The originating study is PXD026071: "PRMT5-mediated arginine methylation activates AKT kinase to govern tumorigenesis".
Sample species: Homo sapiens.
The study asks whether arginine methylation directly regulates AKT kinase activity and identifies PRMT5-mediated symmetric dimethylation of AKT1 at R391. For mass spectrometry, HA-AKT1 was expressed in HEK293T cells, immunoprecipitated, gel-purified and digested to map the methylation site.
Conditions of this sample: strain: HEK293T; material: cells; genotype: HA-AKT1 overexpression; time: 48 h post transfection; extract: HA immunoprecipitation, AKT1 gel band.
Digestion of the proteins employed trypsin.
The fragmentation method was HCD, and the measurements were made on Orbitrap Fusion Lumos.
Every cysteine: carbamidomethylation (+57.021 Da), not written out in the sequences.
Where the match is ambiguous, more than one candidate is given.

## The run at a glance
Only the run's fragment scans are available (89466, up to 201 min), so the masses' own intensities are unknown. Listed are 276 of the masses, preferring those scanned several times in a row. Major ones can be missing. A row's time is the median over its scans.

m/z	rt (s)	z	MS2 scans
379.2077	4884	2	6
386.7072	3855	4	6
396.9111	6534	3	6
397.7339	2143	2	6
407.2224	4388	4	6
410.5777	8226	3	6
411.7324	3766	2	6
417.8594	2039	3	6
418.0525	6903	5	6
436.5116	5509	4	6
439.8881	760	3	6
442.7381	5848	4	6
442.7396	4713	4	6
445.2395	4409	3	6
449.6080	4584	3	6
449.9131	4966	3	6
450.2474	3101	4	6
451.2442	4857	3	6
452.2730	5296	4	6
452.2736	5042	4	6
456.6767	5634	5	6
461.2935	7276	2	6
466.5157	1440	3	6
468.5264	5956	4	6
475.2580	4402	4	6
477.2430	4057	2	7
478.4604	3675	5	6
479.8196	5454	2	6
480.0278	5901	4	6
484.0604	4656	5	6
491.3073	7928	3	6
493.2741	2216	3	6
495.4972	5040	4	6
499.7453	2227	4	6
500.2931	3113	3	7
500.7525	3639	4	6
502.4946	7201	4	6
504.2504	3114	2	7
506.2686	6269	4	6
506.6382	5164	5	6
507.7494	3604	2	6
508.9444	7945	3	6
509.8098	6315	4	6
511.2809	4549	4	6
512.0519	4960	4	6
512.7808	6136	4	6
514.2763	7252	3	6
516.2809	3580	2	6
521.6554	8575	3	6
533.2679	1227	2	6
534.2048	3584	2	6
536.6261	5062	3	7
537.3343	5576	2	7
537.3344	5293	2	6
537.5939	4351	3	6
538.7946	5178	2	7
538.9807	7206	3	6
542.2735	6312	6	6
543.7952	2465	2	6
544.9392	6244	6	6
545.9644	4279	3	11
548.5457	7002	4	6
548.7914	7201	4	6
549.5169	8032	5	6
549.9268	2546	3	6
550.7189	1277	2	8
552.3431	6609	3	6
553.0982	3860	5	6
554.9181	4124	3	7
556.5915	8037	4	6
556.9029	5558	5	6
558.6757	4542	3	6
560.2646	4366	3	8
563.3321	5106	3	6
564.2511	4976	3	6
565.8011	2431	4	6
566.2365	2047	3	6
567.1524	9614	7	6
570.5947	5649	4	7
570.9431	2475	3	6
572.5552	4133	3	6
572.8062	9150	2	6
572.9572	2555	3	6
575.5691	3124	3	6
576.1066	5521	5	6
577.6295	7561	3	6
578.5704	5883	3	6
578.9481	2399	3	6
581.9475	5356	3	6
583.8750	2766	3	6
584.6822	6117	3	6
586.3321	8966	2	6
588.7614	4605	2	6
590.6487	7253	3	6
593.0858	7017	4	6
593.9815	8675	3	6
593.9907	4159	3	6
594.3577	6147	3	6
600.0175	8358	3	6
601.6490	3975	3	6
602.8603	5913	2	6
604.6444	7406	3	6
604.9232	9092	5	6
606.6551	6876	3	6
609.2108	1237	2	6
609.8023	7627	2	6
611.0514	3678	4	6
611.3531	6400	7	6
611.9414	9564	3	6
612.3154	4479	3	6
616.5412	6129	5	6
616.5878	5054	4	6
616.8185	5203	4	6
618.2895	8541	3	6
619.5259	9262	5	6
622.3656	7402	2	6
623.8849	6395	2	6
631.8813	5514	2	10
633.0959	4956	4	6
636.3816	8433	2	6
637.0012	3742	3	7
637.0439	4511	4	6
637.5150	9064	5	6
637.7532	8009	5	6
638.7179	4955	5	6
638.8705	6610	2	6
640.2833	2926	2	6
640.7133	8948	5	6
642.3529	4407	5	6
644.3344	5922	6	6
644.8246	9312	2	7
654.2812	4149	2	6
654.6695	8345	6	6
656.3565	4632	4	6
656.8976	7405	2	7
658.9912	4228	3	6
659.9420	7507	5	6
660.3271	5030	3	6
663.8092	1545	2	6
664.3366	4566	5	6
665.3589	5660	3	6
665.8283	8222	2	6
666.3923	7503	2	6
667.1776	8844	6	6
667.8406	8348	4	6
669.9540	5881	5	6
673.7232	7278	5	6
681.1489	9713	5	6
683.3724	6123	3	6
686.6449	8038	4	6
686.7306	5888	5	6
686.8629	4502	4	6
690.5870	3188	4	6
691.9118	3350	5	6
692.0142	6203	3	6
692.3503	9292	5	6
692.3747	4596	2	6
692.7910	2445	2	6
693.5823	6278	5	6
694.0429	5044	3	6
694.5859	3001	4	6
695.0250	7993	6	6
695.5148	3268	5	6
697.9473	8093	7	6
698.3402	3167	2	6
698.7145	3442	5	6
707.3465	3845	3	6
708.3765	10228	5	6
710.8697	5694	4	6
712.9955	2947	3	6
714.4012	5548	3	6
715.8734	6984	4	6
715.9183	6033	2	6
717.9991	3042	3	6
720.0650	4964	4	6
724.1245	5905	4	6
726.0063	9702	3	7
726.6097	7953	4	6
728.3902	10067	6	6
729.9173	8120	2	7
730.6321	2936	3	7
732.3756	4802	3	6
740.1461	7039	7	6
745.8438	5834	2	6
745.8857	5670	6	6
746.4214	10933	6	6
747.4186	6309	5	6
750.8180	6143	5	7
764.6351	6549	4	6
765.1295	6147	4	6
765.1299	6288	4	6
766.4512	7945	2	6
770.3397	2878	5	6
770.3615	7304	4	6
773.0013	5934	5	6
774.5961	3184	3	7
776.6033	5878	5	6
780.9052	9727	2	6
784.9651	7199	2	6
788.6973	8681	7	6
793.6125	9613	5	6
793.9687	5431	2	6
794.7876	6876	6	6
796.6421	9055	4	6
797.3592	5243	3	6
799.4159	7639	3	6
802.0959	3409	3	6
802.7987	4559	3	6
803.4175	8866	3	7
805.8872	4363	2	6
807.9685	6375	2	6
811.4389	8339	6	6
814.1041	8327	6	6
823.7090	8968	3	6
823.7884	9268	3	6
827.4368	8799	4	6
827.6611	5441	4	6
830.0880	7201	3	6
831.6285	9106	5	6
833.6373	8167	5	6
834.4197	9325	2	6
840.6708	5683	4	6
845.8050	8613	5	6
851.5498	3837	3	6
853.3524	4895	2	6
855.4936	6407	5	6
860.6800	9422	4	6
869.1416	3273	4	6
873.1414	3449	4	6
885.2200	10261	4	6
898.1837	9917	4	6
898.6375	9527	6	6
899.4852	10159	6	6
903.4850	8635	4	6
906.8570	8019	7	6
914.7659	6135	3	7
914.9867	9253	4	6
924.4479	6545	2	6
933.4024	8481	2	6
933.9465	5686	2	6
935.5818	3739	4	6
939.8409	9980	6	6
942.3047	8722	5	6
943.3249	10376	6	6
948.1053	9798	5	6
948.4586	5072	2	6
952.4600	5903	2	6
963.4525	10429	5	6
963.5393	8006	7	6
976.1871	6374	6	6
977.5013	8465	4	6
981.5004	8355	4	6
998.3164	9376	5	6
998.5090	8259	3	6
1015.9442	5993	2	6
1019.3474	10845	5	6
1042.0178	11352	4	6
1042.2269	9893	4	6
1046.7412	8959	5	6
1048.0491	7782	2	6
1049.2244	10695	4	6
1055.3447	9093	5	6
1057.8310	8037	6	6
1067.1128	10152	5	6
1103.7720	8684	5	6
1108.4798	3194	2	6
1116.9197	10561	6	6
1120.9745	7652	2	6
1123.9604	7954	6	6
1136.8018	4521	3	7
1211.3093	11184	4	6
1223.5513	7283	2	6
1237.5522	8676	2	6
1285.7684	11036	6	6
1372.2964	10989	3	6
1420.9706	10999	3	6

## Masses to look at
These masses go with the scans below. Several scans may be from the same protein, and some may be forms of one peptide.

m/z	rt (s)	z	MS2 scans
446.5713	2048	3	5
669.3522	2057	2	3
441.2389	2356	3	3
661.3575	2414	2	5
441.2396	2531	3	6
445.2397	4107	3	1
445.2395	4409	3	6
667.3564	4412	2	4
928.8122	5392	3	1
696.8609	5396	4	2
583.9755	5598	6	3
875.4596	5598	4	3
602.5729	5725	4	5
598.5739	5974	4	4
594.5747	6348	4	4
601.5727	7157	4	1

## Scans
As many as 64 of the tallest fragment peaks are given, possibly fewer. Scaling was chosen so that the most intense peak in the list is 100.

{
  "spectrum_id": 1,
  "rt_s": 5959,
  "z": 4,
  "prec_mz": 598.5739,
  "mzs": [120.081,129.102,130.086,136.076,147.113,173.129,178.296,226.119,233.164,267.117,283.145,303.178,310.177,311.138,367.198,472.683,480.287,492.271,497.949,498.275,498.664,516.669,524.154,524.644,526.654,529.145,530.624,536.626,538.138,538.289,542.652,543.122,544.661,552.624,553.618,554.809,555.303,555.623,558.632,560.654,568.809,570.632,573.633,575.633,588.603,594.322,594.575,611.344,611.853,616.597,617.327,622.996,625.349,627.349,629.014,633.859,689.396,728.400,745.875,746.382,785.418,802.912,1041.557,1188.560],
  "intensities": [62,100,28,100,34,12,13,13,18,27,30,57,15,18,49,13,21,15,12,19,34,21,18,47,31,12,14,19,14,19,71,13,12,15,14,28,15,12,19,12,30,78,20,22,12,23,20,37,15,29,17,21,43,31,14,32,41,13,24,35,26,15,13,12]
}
Labelled peaks: imm. F (120.081), y1-H2O (129.102), y1-NH3 (130.086), imm. Y (136.076), y1 (147.113), y2 (310.177), y3 (367.198), y4 (480.287), b11+++ (497.949), b13+++ (555.303), b8++ (568.809), p-NH3++++ (594.322), p-NH3++++ 13C (594.575), b9++ (625.349), y5 (627.349), b10++ (689.396), y6 (728.400), y7 (785.418), b17++ (1041.557)
Suggested sequence: TW(+15.99)RPRYFLLKNDGTFIGYK - moderate

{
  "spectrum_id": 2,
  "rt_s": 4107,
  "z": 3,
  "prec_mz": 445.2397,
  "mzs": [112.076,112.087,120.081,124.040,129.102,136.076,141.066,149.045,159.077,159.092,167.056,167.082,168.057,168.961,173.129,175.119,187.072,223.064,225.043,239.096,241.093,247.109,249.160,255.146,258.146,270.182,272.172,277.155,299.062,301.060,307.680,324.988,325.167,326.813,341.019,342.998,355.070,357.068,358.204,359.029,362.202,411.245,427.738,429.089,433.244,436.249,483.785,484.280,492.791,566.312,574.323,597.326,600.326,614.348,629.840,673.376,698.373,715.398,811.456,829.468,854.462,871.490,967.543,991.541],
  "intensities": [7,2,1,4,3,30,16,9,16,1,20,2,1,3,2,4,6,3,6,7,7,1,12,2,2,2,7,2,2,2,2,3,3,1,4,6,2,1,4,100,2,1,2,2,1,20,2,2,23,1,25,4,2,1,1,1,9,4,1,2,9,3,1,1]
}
Labelled peaks: imm. R-NH3 (112.087), imm. Y (136.076), a2 (159.077), imm. W (159.092), y1 (175.119), b2 (187.072), int(YI-CO) (249.160), y2-NH3 (255.146), int(K(+27.99)T) (258.146), int(IK(+27.99)) (270.182), y2 (272.172), int(YI) (277.155), y4++ (307.680), y5++ (358.204), y3-NH3 (411.245), y6-NH3++ (427.738), int(YIK(+27.99)) (433.244), y6++ (436.249), y7-H2O++ (483.785), y7-NH3++ (484.280), y7++ (492.791), y8++ (574.323), y4-NH3 (597.326), int(K(+27.99)TWR) (600.326), y4 (614.348), y9-H2O++ (629.840), y5-NH3 (698.373), y5 (715.398), y6-NH3 (854.462), y6 (871.490), y7-NH3 (967.543)
Suggested sequence: GEYIK(+27.99)TWRPR - strong

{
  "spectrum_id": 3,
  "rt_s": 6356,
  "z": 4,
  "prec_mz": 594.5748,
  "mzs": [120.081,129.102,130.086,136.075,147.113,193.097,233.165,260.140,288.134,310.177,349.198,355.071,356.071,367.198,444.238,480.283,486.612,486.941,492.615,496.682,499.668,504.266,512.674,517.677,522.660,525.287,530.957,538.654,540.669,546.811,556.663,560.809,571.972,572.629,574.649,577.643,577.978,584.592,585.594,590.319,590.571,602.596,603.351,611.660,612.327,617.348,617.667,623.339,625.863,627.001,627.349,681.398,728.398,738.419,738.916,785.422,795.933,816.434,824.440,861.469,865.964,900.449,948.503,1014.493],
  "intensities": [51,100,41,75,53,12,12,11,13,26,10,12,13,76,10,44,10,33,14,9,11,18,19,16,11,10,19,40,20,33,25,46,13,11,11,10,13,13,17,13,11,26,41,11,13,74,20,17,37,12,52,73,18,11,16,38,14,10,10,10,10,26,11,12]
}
Labelled peaks: imm. F (120.081), y1-H2O (129.102), y1-NH3 (130.086), imm. Y (136.075), y1 (147.113), a2 (260.140), b2 (288.134), y2 (310.177), b5++ (349.198), y3 (367.198), b3 (444.238), y4 (480.283), b11+++ (492.615), b7++ (504.266), b12+++ (530.957), b8++ (560.809), p-NH3++++ (590.319), p-NH3++++ 13C (590.571), b9++ (617.348), y5 (627.349), b10++ (681.398), y6 (728.398), b11++ (738.419), b11++ 13C (738.916), y7 (785.422), b12++ (795.933), b13++ (824.440), b14-H2O++ (865.964), y8 (900.449), b15++ (948.503), y9 (1014.493)
Suggested sequence: TWRPRYFLLKNDGTFIGYK - very strong

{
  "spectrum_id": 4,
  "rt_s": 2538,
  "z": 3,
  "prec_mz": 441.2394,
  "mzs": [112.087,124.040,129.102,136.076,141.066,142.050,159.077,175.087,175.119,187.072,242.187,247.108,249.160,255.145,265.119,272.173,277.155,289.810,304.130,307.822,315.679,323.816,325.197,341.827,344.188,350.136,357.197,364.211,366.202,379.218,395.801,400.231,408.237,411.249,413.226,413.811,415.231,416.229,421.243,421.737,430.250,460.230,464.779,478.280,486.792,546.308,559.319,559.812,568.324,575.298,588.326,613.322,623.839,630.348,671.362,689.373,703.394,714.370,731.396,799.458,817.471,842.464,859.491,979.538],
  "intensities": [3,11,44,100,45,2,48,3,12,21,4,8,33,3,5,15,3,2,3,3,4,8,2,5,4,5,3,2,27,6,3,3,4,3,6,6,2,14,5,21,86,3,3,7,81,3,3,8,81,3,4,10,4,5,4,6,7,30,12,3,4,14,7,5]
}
Against scan 2, the neutral mass is about 12.00 Da lighter. Recurring here: scan 2's b2, y1 and y2. Moved by the same mass, divided by the ion's charge: scan 2's y6 to 859.491, y6++ to 430.250, y7++ to 486.792, y8++ to 568.324.
Labelled peaks: imm. R-NH3 (112.087), imm. Y (136.076), a2 (159.077), y1 (175.119), b2 (187.072), int(IK) (242.187), int(YI-CO) (249.160), y2-NH3 (255.145), y2 (272.173), int(YI) (277.155), int(TW(+15.99)) (304.130), y4++ (315.679), b3 (350.136), y5-H2O++ (357.197), y5++ (366.202), y8+++ (379.218), y3-NH3 (411.249), y6-H2O++ (421.243), y6-NH3++ (421.737), y6++ (430.250), int(TW(+15.99)R) (460.230), y7-NH3++ (478.280), y7++ (486.792), y8-H2O++ (559.319), y8-NH3++ (559.812), y8++ (568.324), int(KTW(+15.99)R) (588.326), y4-NH3 (613.322), y9-H2O++ (623.839), y4 (630.348), y5-NH3 (714.370), y5 (731.396), y6-NH3 (842.464), y6 (859.491)
Suggested sequence: GEYIKTW(+15.99)RPR - moderate

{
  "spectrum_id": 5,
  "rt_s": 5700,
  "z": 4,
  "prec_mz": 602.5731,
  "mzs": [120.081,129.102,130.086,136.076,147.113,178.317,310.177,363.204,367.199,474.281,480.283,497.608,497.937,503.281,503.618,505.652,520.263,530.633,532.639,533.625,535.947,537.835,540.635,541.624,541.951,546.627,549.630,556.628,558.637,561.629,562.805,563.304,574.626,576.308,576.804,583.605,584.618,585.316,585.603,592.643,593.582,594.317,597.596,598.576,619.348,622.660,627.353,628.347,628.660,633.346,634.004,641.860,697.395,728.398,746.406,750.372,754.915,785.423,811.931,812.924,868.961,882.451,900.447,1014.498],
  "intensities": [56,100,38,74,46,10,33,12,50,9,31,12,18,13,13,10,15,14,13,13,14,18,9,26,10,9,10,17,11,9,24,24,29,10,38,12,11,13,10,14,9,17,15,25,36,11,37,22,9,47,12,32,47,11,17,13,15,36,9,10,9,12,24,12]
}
Compared with scan 3, this peptide measures about 31.99 Da heavier. Shared peaks include that scan's y2, y3, y4, y5, y6, y7, y8 and y9. Shifted by that mass, divided by the ion's charge: scan 3's b7++ to 520.263, b8++ to 576.804, b9++ to 633.346, b10++ to 697.395, b11+++ to 503.281.
Labelled peaks: imm. F (120.081), y1-H2O (129.102), y1-NH3 (130.086), imm. Y (136.076), y1 (147.113), y2 (310.177), y3 (367.199), y4 (480.283), b11+++ (503.281), b11+++ 13C (503.618), b7++ (520.263), b12+++ (541.624), b8++ (576.804), b14+++ (594.317), y5 (627.353), y11++ (628.347), b9++ (633.346), b10++ (697.395), y6 (728.398), y7 (785.423), b12++ (811.931), y8-H2O (882.451), y8 (900.447), y9 (1014.498)
Suggested sequence: TW(+31.99)RPRYFLLKNDGTFIGYK - moderate

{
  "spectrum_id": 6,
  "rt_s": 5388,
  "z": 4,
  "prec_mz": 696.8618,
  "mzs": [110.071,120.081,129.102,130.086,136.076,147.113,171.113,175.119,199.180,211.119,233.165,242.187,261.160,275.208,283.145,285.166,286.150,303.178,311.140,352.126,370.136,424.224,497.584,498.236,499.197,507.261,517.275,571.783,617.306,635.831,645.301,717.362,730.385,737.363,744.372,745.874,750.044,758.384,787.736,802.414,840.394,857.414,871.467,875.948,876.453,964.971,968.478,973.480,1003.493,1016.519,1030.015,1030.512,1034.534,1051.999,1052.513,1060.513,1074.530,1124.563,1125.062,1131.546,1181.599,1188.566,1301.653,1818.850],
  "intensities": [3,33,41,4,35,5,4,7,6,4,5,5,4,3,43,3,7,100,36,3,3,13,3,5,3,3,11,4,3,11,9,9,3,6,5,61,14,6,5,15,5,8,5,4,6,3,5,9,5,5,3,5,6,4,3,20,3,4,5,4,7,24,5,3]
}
Labelled peaks: imm. F (120.081), imm. Y (136.076), int(IG) (171.113), y1 (175.119), int(FL-CO) (233.165), int(LK) (242.187), int(FL) (261.160), a2 (283.145), y2-H2O (285.166), y2-NH3 (286.150), y2 (303.178), b2 (311.140), int(ND(-18.01)GT) (370.136), b3 (424.224), y12+++ (497.584), y8++ (507.261), y4 (517.275), y9++ (571.783), y10++ (635.831), y11++ (717.362), y12-NH3++ (737.363), y12++ (745.874), y19+++ (750.044), y20+++ (787.736), y13++ (802.414), y7-NH3 (840.394), y7 (857.414), y14++ (875.948), y14++ 13C (876.453), y17++ (1003.493), b9-H2O (1016.519), b9 (1034.534), y18-NH3++ (1051.999), y18++ (1060.513), y19++ (1124.563), y19++ 13C (1125.062), b10 (1181.599)
Suggested sequence: YFLLKND(-18.01)GTFIGYKERPQDVDQR - moderate; alternatively YFLLKNDGT(-18.01)FIGYKERPQDVDQR - very weak
The fragments leave the site open.

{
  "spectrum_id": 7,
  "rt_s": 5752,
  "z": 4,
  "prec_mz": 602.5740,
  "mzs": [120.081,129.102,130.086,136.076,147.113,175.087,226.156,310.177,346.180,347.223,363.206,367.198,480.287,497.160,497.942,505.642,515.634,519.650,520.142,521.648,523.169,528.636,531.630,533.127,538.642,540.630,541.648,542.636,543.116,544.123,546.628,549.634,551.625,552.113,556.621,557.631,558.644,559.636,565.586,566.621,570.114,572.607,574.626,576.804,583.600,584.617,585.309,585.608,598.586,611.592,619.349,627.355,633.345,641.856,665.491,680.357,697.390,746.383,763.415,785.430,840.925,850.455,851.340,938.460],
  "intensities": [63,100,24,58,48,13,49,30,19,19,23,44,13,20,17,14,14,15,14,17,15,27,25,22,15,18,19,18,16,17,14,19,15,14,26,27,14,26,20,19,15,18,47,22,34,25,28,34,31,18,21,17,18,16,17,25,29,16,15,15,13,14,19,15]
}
Against scan 3, this peptide measures about 32.00 Da heavier. Recurring here: scan 3's y1, y2, y3, y4, y5 and y7. Moved by the same mass, divided by the ion's charge: scan 3's b8++ to 576.804, b9++ to 633.345, b10++ to 697.390.
Labelled peaks: imm. F (120.081), y1-H2O (129.102), y1-NH3 (130.086), imm. Y (136.076), y1 (147.113), y2 (310.177), y3 (367.198), y4 (480.287), b8++ (576.804), y5 (627.355), b9++ (633.345), b10++ (697.390), y7 (785.430)
Suggested sequence: TW(+31.99)RPRYFLLKNDGTFIGYK - moderate

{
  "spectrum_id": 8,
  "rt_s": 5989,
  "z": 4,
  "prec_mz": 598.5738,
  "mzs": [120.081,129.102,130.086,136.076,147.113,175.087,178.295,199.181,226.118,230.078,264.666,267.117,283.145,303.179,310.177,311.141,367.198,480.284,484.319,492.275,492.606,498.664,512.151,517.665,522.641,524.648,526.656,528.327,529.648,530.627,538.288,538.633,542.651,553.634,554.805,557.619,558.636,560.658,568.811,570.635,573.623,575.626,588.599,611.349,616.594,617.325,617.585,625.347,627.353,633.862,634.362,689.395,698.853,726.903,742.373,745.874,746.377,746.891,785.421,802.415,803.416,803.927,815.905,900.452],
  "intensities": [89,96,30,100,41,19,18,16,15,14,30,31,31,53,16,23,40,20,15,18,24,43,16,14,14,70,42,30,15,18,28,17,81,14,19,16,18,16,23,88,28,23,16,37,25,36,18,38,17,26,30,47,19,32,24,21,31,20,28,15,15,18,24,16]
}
Relative to scan 3, the neutral mass is about 16.00 Da heavier. The peaks in common include scan 3's y1, y2, y3, y4, y5, y7 and y8. Moved by the same mass, divided by the ion's charge: that scan's b8++ to 568.811, b9++ to 625.347, b10++ to 689.395, b12++ to 803.927.
Labelled peaks: imm. F (120.081), y1-H2O (129.102), y1-NH3 (130.086), imm. Y (136.076), y1 (147.113), y2 (310.177), y3 (367.198), y4 (480.284), b8++ (568.811), b9++ (625.347), y5 (627.353), b10++ (689.395), y7 (785.421), b12++ (803.927), y8 (900.452)
Suggested sequence: TW(+15.99)RPRYFLLKNDGTFIGYK - moderate

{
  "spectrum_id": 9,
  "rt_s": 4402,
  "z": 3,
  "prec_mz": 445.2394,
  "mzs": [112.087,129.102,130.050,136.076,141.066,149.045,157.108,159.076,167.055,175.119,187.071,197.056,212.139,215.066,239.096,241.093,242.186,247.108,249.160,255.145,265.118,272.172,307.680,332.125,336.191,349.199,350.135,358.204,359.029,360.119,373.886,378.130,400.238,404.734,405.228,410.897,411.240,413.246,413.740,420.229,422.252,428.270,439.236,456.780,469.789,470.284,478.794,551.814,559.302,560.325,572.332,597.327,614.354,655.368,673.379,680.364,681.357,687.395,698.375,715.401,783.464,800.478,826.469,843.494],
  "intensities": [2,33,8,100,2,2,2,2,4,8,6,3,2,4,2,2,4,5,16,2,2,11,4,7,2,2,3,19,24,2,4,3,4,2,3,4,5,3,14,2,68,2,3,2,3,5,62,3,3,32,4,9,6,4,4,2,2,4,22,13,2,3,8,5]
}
Same precursor as scan 2, but 5 min later. A modification may sit on another residue here, which would move the fragments between the two sites. Shared peaks include scan 2's y1, y2, y4, y4++, y5 and y5++.
Labelled peaks: imm. R-NH3 (112.087), imm. Y (136.076), y1-H2O (157.108), y1 (175.119), a2 (187.071), b2-H2O (197.056), b2 (215.066), int(IK) (242.186), y2-NH3 (255.145), y2 (272.172), y4++ (307.680), y5-H2O++ (349.199), a3 (350.135), y5++ (358.204), b3-H2O (360.119), y8+++ (373.886), b3 (378.130), y6-H2O++ (413.246), y6-NH3++ (413.740), y6++ (422.252), y3 (428.270), p-H2O+++ (439.236), y7-H2O++ (469.789), y7-NH3++ (470.284), y7++ (478.794), y8-NH3++ (551.814), y8++ (560.325), int(KTWR) (572.332), y4-NH3 (597.327), y4 (614.354), y5-NH3 (698.375), y5 (715.401), y6-NH3 (826.469), y6 (843.494)
Suggested sequence: (+27.99)-GEYIKTWRPR - strong

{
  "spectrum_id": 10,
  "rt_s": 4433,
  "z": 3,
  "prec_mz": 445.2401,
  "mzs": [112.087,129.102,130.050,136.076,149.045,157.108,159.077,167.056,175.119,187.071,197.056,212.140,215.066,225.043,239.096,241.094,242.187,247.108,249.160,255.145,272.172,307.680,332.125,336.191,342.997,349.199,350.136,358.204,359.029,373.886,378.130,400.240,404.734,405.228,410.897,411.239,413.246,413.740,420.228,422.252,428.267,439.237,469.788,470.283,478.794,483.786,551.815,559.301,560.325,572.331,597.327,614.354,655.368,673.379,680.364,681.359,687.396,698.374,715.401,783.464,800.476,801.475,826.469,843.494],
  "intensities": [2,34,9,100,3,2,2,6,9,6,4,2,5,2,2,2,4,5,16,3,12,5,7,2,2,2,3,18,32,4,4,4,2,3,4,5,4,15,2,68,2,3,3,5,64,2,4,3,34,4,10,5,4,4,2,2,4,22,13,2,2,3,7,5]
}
The same precursor as scan 2, but 5 min later. A modification may sit on another residue here, which would move the fragments between the two sites. Recurring here: that scan's y1, y2, y4, y4++, y5 and y5++.
Labelled peaks: imm. R-NH3 (112.087), imm. Y (136.076), y1-H2O (157.108), y1 (175.119), a2 (187.071), b2-H2O (197.056), b2 (215.066), int(IK) (242.187), y2-NH3 (255.145), y2 (272.172), y4++ (307.680), y5-H2O++ (349.199), a3 (350.136), y5++ (358.204), y8+++ (373.886), b3 (378.130), y6-H2O++ (413.246), y6-NH3++ (413.740), y6++ (422.252), p-H2O+++ (439.237), y7-H2O++ (469.788), y7-NH3++ (470.283), y7++ (478.794), y8-NH3++ (551.815), y8++ (560.325), int(KTWR) (572.331), y4-NH3 (597.327), y4 (614.354), y5-NH3 (698.374), y5 (715.401), y6-NH3 (826.469), y6 (843.494)
Suggested sequence: (+27.99)-GEYIKTWRPR - strong

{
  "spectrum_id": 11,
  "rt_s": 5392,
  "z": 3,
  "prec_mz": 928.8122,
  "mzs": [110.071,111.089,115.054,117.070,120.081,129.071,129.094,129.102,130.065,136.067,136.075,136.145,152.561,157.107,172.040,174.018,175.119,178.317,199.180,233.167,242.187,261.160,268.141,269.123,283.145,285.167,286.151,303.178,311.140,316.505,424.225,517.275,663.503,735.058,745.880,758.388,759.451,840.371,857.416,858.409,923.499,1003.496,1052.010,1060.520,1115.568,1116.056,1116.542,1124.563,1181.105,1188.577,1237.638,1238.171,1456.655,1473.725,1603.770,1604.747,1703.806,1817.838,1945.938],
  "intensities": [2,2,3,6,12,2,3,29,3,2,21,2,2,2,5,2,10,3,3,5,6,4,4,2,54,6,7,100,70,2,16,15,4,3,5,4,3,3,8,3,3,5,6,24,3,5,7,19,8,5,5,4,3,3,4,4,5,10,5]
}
Labelled peaks: imm. F (120.081), imm. Y (136.075), y1 (175.119), int(FL-CO) (233.167), int(LK) (242.187), int(FL) (261.160), a2 (283.145), y2-H2O (285.167), y2-NH3 (286.151), y2 (303.178), b2 (311.140), b3 (424.225), y4 (517.275), y12++ (745.880), y7 (857.416), y17++ (1003.496), y18-NH3++ (1052.010), y18++ (1060.520), y19-H2O++ (1115.568), y19-NH3++ (1116.056), y19++ (1124.563), y20++ (1181.105), y21++ (1237.638), y12-NH3 (1473.725)
Suggested sequence: YFLLKND(-18.01)GTFIGYKERPQDVDQR - very weak; alternatively YFLLKNDGT(-18.01)FIGYKERPQDVDQR - very weak
The fragments leave the site open.

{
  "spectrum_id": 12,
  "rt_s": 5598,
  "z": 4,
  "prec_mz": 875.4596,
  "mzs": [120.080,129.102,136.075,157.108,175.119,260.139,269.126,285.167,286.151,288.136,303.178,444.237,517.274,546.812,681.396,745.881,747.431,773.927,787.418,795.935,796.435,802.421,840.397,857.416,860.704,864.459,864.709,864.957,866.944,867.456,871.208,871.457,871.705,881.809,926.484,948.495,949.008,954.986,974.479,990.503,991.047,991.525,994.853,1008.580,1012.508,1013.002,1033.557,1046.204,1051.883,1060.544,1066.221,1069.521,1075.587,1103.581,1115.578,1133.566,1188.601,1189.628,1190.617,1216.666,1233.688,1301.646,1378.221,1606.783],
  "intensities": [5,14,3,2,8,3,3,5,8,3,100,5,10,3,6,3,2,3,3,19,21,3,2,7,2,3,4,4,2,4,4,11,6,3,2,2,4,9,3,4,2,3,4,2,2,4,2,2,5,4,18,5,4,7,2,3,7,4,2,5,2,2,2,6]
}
Compared with scan 3, this peptide measures about 1123.54 Da heavier. Shared peaks include scan 3's b2, b3, b10++, b12++ and b15++.
Labelled peaks: imm. F (120.080), imm. Y (136.075), y1-H2O (157.108), y1 (175.119), a2 (260.139), y2-H2O (285.167), y2-NH3 (286.151), b2 (288.136), y2 (303.178), b3 (444.237), y4 (517.274), b10++ (681.396), y12++ (745.881), b12-NH3++ (787.418), b12++ (795.935), b12++ 13C (796.435), y13++ (802.421), y7-NH3 (840.397), y7 (857.416), y14-H2O++ (866.944), p-NH3++++ (871.208), p-NH3++++ 13C (871.457), p-NH3++++ 13C2 (871.705), y15++ (926.484), b15++ (948.495), y16++ (954.986), b7-NH3 (990.503), b24+++ (994.853), y17++ (1012.508), y17++ 13C (1013.002), b17++ (1033.557), b26+++ (1066.221), y18++ (1069.521), b8-NH3 (1103.581), y19++ (1133.566), b9-NH3 (1216.666), b9 (1233.688)
Suggested sequence: TWRPRYFLLKNDGTFIGYKERPQDVDQR - very strong

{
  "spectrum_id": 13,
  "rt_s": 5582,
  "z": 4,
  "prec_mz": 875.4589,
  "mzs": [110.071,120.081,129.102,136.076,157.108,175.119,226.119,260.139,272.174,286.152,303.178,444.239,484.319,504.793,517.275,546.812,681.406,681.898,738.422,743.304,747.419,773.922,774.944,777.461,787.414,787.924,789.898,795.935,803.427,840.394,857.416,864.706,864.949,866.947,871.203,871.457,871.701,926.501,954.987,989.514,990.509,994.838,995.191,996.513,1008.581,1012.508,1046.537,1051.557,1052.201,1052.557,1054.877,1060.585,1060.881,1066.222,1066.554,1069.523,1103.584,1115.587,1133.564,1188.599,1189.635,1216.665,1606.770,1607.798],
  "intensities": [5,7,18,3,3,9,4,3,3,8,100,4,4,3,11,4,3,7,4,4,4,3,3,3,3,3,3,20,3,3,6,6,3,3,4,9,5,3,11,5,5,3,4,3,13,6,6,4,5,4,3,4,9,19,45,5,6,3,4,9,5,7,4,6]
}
The same precursor as scan 12 and at about the same time. Recurring here: scan 12's y1, y2, y4, y7, y16++, y17++, y18++ and y19++.
Labelled peaks: imm. F (120.081), imm. Y (136.076), y1-H2O (157.108), y1 (175.119), int(PQ) (226.119), a2 (260.139), y2-NH3 (286.152), y2 (303.178), b3 (444.239), y4 (517.275), b10++ (681.406), b11++ (738.422), b12-NH3++ (787.414), b12++ (795.935), y7-NH3 (840.394), y7 (857.416), y14-H2O++ (866.947), p-NH3++++ (871.203), p-NH3++++ 13C (871.457), p-NH3++++ 13C2 (871.701), y16++ (954.987), b7-H2O (989.514), b7-NH3 (990.509), y17++ (1012.508), b26+++ (1066.222), b26+++ 13C (1066.554), y18++ (1069.523), b8-NH3 (1103.584), y19++ (1133.564), b9-NH3 (1216.665)
Suggested sequence: TWRPRYFLLKNDGTFIGYKERPQDVDQR - strong

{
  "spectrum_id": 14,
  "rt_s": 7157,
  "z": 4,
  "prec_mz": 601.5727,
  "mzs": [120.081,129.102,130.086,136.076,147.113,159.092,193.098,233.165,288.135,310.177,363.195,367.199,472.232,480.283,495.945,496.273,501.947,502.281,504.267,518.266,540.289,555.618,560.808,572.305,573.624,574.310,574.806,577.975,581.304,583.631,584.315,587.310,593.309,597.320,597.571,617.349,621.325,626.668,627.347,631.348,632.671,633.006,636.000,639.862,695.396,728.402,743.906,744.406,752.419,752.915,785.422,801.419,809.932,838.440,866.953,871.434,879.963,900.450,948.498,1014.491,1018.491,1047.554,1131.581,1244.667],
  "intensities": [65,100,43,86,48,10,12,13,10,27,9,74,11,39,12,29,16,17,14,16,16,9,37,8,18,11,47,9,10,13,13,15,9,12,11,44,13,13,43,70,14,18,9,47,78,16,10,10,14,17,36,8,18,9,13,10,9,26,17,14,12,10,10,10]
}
Relative to scan 3, this peptide measures about 27.99 Da heavier. The peaks in common include that scan's y2, y3, y4, y5, y6, y7, y8 and y9. Moved by the same mass, divided by the ion's charge: scan 3's b3 to 472.232, b5++ to 363.195, b7++ to 518.266, b8++ to 574.806, b9++ to 631.348.
Labelled peaks: imm. F (120.081), y1-H2O (129.102), y1-NH3 (130.086), imm. Y (136.076), y1 (147.113), imm. W (159.092), a2 (288.135), y2 (310.177), b5++ (363.195), y3 (367.199), b3 (472.232), y4 (480.283), b11+++ (501.947), b11+++ 13C (502.281), b7++ (518.266), b12+++ (540.289), b8++ (574.806), p-NH3++++ (597.320), p-NH3++++ 13C (597.571), y5 (627.347), b9++ (631.348), b10++ (695.396), y6 (728.402), b11-NH3++ (743.906), b11-NH3++ 13C (744.406), b11++ (752.419), b11++ 13C (752.915), y7 (785.422), b12-NH3++ (801.419), b12++ (809.932), b13++ (838.440), b14-H2O++ (879.963), y8 (900.450), y9 (1014.491), b7-NH3 (1018.491), b17++ (1047.554), b8-NH3 (1131.581), b9-NH3 (1244.667)
Suggested sequence: (+27.99)-TWRPRYFLLKNDGTFIGYK - weak; alternatively T(+27.99)WRPRYFLLKNDGTFIGYK - very weak
The fragments leave the site open.

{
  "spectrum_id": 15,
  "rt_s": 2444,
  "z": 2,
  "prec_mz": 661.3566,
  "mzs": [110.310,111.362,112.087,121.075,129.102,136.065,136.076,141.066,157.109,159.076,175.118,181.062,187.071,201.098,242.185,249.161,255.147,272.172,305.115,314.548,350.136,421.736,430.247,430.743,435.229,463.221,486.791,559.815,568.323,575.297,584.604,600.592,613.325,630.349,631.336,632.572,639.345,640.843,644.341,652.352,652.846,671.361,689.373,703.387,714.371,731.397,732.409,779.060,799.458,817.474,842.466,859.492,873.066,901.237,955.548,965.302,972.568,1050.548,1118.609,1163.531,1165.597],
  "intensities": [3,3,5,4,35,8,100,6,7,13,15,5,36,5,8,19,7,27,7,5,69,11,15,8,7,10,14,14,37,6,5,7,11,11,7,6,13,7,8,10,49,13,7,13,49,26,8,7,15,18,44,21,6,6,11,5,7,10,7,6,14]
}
Against scan 2, this peptide measures about 12.00 Da lighter. The peaks in common include scan 2's b2, y1 and y2. Moved by the same mass, divided by the ion's charge: that scan's y6 to 859.492, y6++ to 430.247, y7++ to 486.791, y8++ to 568.323.
Labelled peaks: imm. R-NH3 (112.087), imm. Y (136.076), y1-H2O (157.109), a2 (159.076), y1 (175.118), b2 (187.071), int(IK) (242.185), y2-NH3 (255.147), y2 (272.172), b3 (350.136), y6-NH3++ (421.736), y6++ (430.247), b4 (463.221), y7++ (486.791), y8-NH3++ (559.815), y8++ (568.323), y4-NH3 (613.325), y4 (630.349), p-H2O++ (652.352), p-NH3++ (652.846), y5-NH3 (714.371), y5 (731.397), y6-NH3 (842.466), y6 (859.492), y7-NH3 (955.548), y7 (972.568), b8 (1050.548), y8-NH3 (1118.609)
Suggested sequence: GEYIKTW(+15.99)RPR - moderate

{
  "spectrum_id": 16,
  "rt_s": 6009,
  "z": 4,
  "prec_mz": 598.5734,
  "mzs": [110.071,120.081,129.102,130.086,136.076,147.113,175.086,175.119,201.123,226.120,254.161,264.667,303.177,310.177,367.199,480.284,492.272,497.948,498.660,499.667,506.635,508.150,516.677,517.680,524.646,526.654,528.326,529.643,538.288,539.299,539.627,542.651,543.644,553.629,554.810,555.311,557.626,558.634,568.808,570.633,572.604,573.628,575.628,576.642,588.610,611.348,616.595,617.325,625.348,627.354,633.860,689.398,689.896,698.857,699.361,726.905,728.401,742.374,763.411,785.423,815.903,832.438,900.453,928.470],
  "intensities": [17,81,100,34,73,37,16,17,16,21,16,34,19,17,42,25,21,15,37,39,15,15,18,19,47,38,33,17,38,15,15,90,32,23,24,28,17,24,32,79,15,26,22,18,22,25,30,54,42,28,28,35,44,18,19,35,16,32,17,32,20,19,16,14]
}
Compared with scan 3, this peptide measures about 15.99 Da heavier. Recurring here: scan 3's y1, y2, y3, y4, y5, y6, y7 and y8. Moved by the same mass, divided by the ion's charge: that scan's b8++ to 568.808, b9++ to 625.348, b10++ to 689.398, b11+++ to 497.948, b13++ to 832.438.
Labelled peaks: imm. F (120.081), y1-H2O (129.102), y1-NH3 (130.086), imm. Y (136.076), y1 (147.113), y2 (310.177), y3 (367.199), y4 (480.284), b11+++ (497.948), b8++ (568.808), b9++ (625.348), y5 (627.354), b10++ (689.398), b10++ 13C (689.896), y6 (728.401), y7 (785.423), b13++ (832.438), y8 (900.453)
Suggested sequence: TW(+15.99)RPRYFLLKNDGTFIGYK - moderate

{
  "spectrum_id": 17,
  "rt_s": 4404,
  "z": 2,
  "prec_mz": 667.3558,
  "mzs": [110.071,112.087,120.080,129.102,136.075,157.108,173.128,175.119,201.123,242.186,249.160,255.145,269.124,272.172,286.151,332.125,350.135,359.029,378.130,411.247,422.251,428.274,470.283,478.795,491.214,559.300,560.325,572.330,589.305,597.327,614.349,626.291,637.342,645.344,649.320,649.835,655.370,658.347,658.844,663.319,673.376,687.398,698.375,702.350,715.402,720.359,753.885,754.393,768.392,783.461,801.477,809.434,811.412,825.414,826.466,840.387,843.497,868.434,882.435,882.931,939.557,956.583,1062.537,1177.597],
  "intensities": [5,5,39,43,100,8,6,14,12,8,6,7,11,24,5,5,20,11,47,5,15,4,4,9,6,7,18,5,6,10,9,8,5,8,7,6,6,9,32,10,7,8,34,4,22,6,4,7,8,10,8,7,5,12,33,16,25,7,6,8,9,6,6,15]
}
Same neutral mass as scan 2, at another charge, but 5 min later. A modification may sit on another residue here, which would move the fragments between the two sites. Recurring here: scan 2's y1, y2, y4 and y5.
Labelled peaks: imm. R-NH3 (112.087), imm. Y (136.075), y1-H2O (157.108), y1 (175.119), int(IK) (242.186), y2-NH3 (255.145), y2 (272.172), a3 (350.135), b3 (378.130), y3-NH3 (411.247), y6++ (422.251), y3 (428.274), y7-NH3++ (470.283), y7++ (478.795), b4 (491.214), y8++ (560.325), int(KTWR) (572.330), y4-NH3 (597.327), y4 (614.349), p-H2O++ (658.347), p-NH3++ (658.844), y5-NH3 (698.375), b6-H2O (702.350), y5 (715.402), b6 (720.359), y6-NH3 (826.466), y6 (843.497), y7-NH3 (939.557), y7 (956.583), b8 (1062.537)
Suggested sequence: (+27.99)-GEYIKTWRPR - strong

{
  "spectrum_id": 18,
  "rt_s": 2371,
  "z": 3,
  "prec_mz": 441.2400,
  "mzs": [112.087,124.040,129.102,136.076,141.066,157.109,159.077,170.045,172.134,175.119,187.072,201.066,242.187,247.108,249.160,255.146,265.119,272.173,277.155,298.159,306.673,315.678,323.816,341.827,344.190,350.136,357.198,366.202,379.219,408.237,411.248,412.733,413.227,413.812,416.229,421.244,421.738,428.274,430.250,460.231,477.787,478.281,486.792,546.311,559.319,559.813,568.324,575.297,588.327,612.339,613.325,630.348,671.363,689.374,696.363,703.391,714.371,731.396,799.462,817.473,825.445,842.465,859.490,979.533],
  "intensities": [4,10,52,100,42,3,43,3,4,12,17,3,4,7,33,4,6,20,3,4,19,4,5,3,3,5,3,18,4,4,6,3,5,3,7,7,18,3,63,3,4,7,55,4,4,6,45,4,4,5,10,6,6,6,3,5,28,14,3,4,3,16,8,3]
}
Relative to scan 9, this peptide measures about 12.00 Da lighter. Recurring here: that scan's y1, y2 and y3.
Labelled peaks: imm. R-NH3 (112.087), imm. Y (136.076), y1-H2O (157.109), a2 (159.077), y1 (175.119), b2 (187.072), int(IK) (242.187), int(YI-CO) (249.160), y2-NH3 (255.146), y2 (272.173), int(YI) (277.155), y4++ (315.678), b3 (350.136), y5-H2O++ (357.198), y5++ (366.202), y8+++ (379.219), y3-NH3 (411.248), y6-H2O++ (421.244), y6-NH3++ (421.738), y3 (428.274), y6++ (430.250), int(TW(+15.99)R) (460.231), y7-H2O++ (477.787), y7-NH3++ (478.281), y7++ (486.792), y8-H2O++ (559.319), y8-NH3++ (559.813), y8++ (568.324), int(KTW(+15.99)R) (588.327), y4-H2O (612.339), y4-NH3 (613.325), y4 (630.348), y5-NH3 (714.371), y5 (731.396), y6-NH3 (842.465), y6 (859.490)
Suggested sequence: GEYIKTW(+15.99)RPR - strong

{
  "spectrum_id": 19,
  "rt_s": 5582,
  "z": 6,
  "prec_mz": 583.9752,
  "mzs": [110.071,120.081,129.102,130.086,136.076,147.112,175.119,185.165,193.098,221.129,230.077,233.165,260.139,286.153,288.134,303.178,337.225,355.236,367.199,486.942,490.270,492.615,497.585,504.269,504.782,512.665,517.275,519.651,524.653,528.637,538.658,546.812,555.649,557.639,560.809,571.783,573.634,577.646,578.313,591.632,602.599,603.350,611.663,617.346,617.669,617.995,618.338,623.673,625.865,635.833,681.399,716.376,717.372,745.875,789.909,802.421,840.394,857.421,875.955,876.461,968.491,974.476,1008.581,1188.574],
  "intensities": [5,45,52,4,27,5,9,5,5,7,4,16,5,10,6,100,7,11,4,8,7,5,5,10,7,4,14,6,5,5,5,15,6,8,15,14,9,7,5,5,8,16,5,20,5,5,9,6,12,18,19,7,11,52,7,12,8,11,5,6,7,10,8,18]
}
Same neutral mass as scan 13, at another charge and at about the same time. The peaks in common include that scan's b10++, y1, y2, y4 and y7.
Labelled peaks: imm. F (120.081), imm. Y (136.076), y1 (175.119), int(ND) (230.077), a2 (260.139), y2-NH3 (286.153), b2 (288.134), y2 (303.178), b11+++ (492.615), y12+++ (497.585), b7++ (504.269), y4 (517.275), b8++ (560.809), y9++ (571.783), b9++ (617.346), y15+++ (617.995), y10++ (635.833), b10++ (681.399), y11++ (717.372), y12++ (745.875), y13++ (802.421), y7-NH3 (840.394), y7 (857.421), y14++ (875.955), y14++ 13C (876.461)
Suggested sequence: TWRPRYFLLKNDGTFIGYKERPQDVDQR - very strong

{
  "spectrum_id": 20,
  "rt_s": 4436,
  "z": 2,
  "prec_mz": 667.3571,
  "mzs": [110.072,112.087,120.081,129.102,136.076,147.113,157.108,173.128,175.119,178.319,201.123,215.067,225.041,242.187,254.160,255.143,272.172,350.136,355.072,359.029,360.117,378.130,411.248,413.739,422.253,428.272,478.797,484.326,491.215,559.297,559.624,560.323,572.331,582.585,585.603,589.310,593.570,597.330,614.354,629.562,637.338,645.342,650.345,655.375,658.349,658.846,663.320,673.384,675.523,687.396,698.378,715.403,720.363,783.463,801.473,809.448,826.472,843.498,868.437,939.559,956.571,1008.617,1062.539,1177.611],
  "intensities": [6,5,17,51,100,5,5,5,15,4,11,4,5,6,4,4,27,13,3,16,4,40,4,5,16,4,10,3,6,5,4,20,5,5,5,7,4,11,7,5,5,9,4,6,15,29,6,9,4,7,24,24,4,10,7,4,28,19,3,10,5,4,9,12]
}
Same neutral mass as scan 10, at another charge and at about the same time. Shared peaks include scan 10's y1, y2, y4, y5, y6, y6++, y7++ and y8++.
Labelled peaks: imm. R-NH3 (112.087), imm. Y (136.076), y1-H2O (157.108), y1 (175.119), b2 (215.067), int(IK) (242.187), y2-H2O (254.160), y2-NH3 (255.143), y2 (272.172), a3 (350.136), b3-H2O (360.117), b3 (378.130), y3-NH3 (411.248), y6-NH3++ (413.739), y6++ (422.253), y3 (428.272), y7++ (478.797), b4 (491.215), y8++ (560.323), int(KTWR) (572.331), y4-NH3 (597.330), y4 (614.354), p-H2O++ (658.349), p-NH3++ (658.846), y5-NH3 (698.378), y5 (715.403), b6 (720.363), y6-NH3 (826.472), y6 (843.498), y7-NH3 (939.559), b8 (1062.539)
Suggested sequence: (+27.99)-GEYIKTWRPR - strong

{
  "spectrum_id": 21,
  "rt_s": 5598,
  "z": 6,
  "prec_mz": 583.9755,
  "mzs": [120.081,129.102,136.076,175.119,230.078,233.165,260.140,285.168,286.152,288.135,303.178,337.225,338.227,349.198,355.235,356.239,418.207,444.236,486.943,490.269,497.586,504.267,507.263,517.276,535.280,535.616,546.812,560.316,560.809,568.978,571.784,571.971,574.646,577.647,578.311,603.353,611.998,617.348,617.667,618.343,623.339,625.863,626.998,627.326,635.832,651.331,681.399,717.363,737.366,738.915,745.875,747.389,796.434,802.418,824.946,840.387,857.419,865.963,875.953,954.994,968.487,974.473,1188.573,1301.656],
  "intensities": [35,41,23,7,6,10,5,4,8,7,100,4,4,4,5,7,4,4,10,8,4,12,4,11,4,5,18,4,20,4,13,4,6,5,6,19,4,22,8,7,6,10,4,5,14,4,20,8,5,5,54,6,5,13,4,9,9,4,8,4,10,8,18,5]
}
Same neutral mass as scan 12, in a different charge state and at about the same time. Recurring here: that scan's b10++, y1, y2, y4, y7, y12++, y13++ and y16++.
Labelled peaks: imm. F (120.081), imm. Y (136.076), y1 (175.119), int(ND) (230.078), a2 (260.140), y2-H2O (285.168), y2-NH3 (286.152), b2 (288.135), y2 (303.178), b5++ (349.198), y3 (418.207), b3 (444.236), y12+++ (497.586), b7++ (504.267), y8++ (507.263), y4 (517.276), y13+++ (535.280), y13+++ 13C (535.616), b8++ (560.809), y9++ (571.784), b9++ (617.348), y10++ (635.832), b10++ (681.399), y11++ (717.363), y12-NH3++ (737.366), y12++ (745.875), y13++ (802.418), y7-NH3 (840.387), y7 (857.419), b14-H2O++ (865.963), y14++ (875.953), y16++ (954.994)
Suggested sequence: TWRPRYFLLKNDGTFIGYKERPQDVDQR - very strong

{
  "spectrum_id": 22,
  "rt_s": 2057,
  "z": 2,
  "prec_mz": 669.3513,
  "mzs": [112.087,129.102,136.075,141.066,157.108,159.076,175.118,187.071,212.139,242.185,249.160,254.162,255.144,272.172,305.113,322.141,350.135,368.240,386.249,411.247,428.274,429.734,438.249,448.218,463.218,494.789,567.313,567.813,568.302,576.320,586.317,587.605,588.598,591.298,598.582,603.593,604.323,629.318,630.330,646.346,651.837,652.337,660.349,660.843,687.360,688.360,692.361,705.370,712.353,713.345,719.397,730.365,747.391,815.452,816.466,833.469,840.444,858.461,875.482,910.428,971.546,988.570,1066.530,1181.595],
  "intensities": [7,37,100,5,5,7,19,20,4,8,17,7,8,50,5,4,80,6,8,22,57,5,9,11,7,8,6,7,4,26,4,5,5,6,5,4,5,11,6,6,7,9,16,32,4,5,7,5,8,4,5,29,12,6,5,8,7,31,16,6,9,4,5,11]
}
Compared with scan 20, the neutral mass is about 3.99 Da heavier. The peaks in common include that scan's y1, y2 and y3. Moved by the same mass: that scan's b8 to 1066.530.
Labelled peaks: imm. R-NH3 (112.087), imm. Y (136.075), y1-H2O (157.108), a2 (159.076), y1 (175.118), b2 (187.071), int(IK) (242.185), y2-H2O (254.162), y2-NH3 (255.144), y2 (272.172), a3 (322.141), b3 (350.135), y3-NH3 (411.247), y3 (428.274), y6-NH3++ (429.734), y6++ (438.249), int(KTW(+31.99)) (448.218), b4 (463.218), y7++ (494.789), y8-H2O++ (567.313), y8-H2O++ 13C (567.813), y8++ (576.320), int(KTW(+31.99)R) (604.323), y4-NH3 (629.318), y4 (646.346), p-H2O++ (660.349), p-NH3++ (660.843), b6 (692.361), y5-NH3 (730.365), y5 (747.391), y6-NH3 (858.461), y6 (875.482), b7 (910.428), y7-NH3 (971.546), y7 (988.570), b8 (1066.530)
Suggested sequence: GEYIKTW(+31.99)RPR - strong

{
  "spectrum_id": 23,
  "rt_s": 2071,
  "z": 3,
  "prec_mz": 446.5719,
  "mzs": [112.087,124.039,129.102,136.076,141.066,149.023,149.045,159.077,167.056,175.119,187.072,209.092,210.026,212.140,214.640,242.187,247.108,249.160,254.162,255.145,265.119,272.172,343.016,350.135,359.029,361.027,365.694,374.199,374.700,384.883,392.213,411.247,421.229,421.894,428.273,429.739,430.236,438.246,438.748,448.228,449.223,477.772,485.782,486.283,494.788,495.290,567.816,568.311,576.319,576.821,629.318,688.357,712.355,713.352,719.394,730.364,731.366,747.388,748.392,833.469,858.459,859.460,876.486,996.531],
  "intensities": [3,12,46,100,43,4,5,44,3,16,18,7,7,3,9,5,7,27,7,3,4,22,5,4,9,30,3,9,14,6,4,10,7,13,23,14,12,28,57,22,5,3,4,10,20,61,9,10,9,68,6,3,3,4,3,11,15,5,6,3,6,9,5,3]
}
Same neutral mass as scan 22, in a different charge state and at about the same time. The peaks in common include scan 22's b3, y1, y2, y3, y5, y6++, y7++ and y8++.
Labelled peaks: imm. R-NH3 (112.087), imm. Y (136.076), a2 (159.077), y1 (175.119), b2 (187.072), y3++ (214.640), y2-H2O (254.162), y2-NH3 (255.145), y2 (272.172), b3 (350.135), y5++ (374.199), y3-NH3 (411.247), y3 (428.273), y6++ (438.246), y7-H2O++ (485.782), y7++ (494.788), y8++ (576.319), y4-NH3 (629.318), y5-NH3 (730.364), y5 (747.388), y6-NH3 (858.459)
Suggested sequence: GEYIKTW(+31.99)RPR - strong

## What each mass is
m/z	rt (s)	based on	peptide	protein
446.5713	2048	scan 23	GEYIKTW(+31.99)RPR	AKT1 (or a close relative)
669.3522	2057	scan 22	GEYIKTW(+31.99)RPR	AKT1 (or a close relative)
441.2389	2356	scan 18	GEYIKTW(+15.99)RPR	AKT1 (or a close relative)
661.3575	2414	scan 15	GEYIKTW(+15.99)RPR (uncertain)	AKT1 (or a close relative), if the peptide is right
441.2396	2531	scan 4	GEYIKTW(+15.99)RPR (uncertain)	AKT1 (or a close relative), if the peptide is right
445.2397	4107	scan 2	GEYIK(+27.99)TWRPR	AKT1 (or a close relative)
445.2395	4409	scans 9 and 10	(+27.99)-GEYIKTWRPR	AKT1 (or a close relative)
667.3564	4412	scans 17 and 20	(+27.99)-GEYIKTWRPR	AKT1 (or a close relative)
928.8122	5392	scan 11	YFLLKND(-18.01)GTFIGYKERPQDVDQR (only a guess)	AKT1, if the peptide is right
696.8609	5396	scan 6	YFLLKND(-18.01)GTFIGYKERPQDVDQR (site uncertain)	AKT1
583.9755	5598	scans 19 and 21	TWRPRYFLLKNDGTFIGYKERPQDVDQR	AKT1
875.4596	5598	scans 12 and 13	TWRPRYFLLKNDGTFIGYKERPQDVDQR	AKT1
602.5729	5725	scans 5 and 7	TW(+31.99)RPRYFLLKNDGTFIGYK (uncertain)	AKT1, if the peptide is right
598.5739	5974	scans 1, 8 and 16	TW(+15.99)RPRYFLLKNDGTFIGYK (uncertain)	AKT1, if the peptide is right
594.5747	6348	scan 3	TWRPRYFLLKNDGTFIGYK	AKT1
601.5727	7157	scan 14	(+27.99)-TWRPRYFLLKNDGTFIGYK (uncertain)	AKT1, if the peptide is right

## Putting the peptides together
- Scans 2, 3, 6, 9, 10, 12, 13, 17, 18, 19, 20, 21, 22 and 23: 4 peptides of RAC-alpha serine/threonine-protein kinase (AKT1, P31749). These scans cover residues 16-48 of its 480 residues. 1 of the peptides could also come from a close relative. Scans 1, 4, 5, 7, 8, 11, 14, 15 and 16 may belong here too.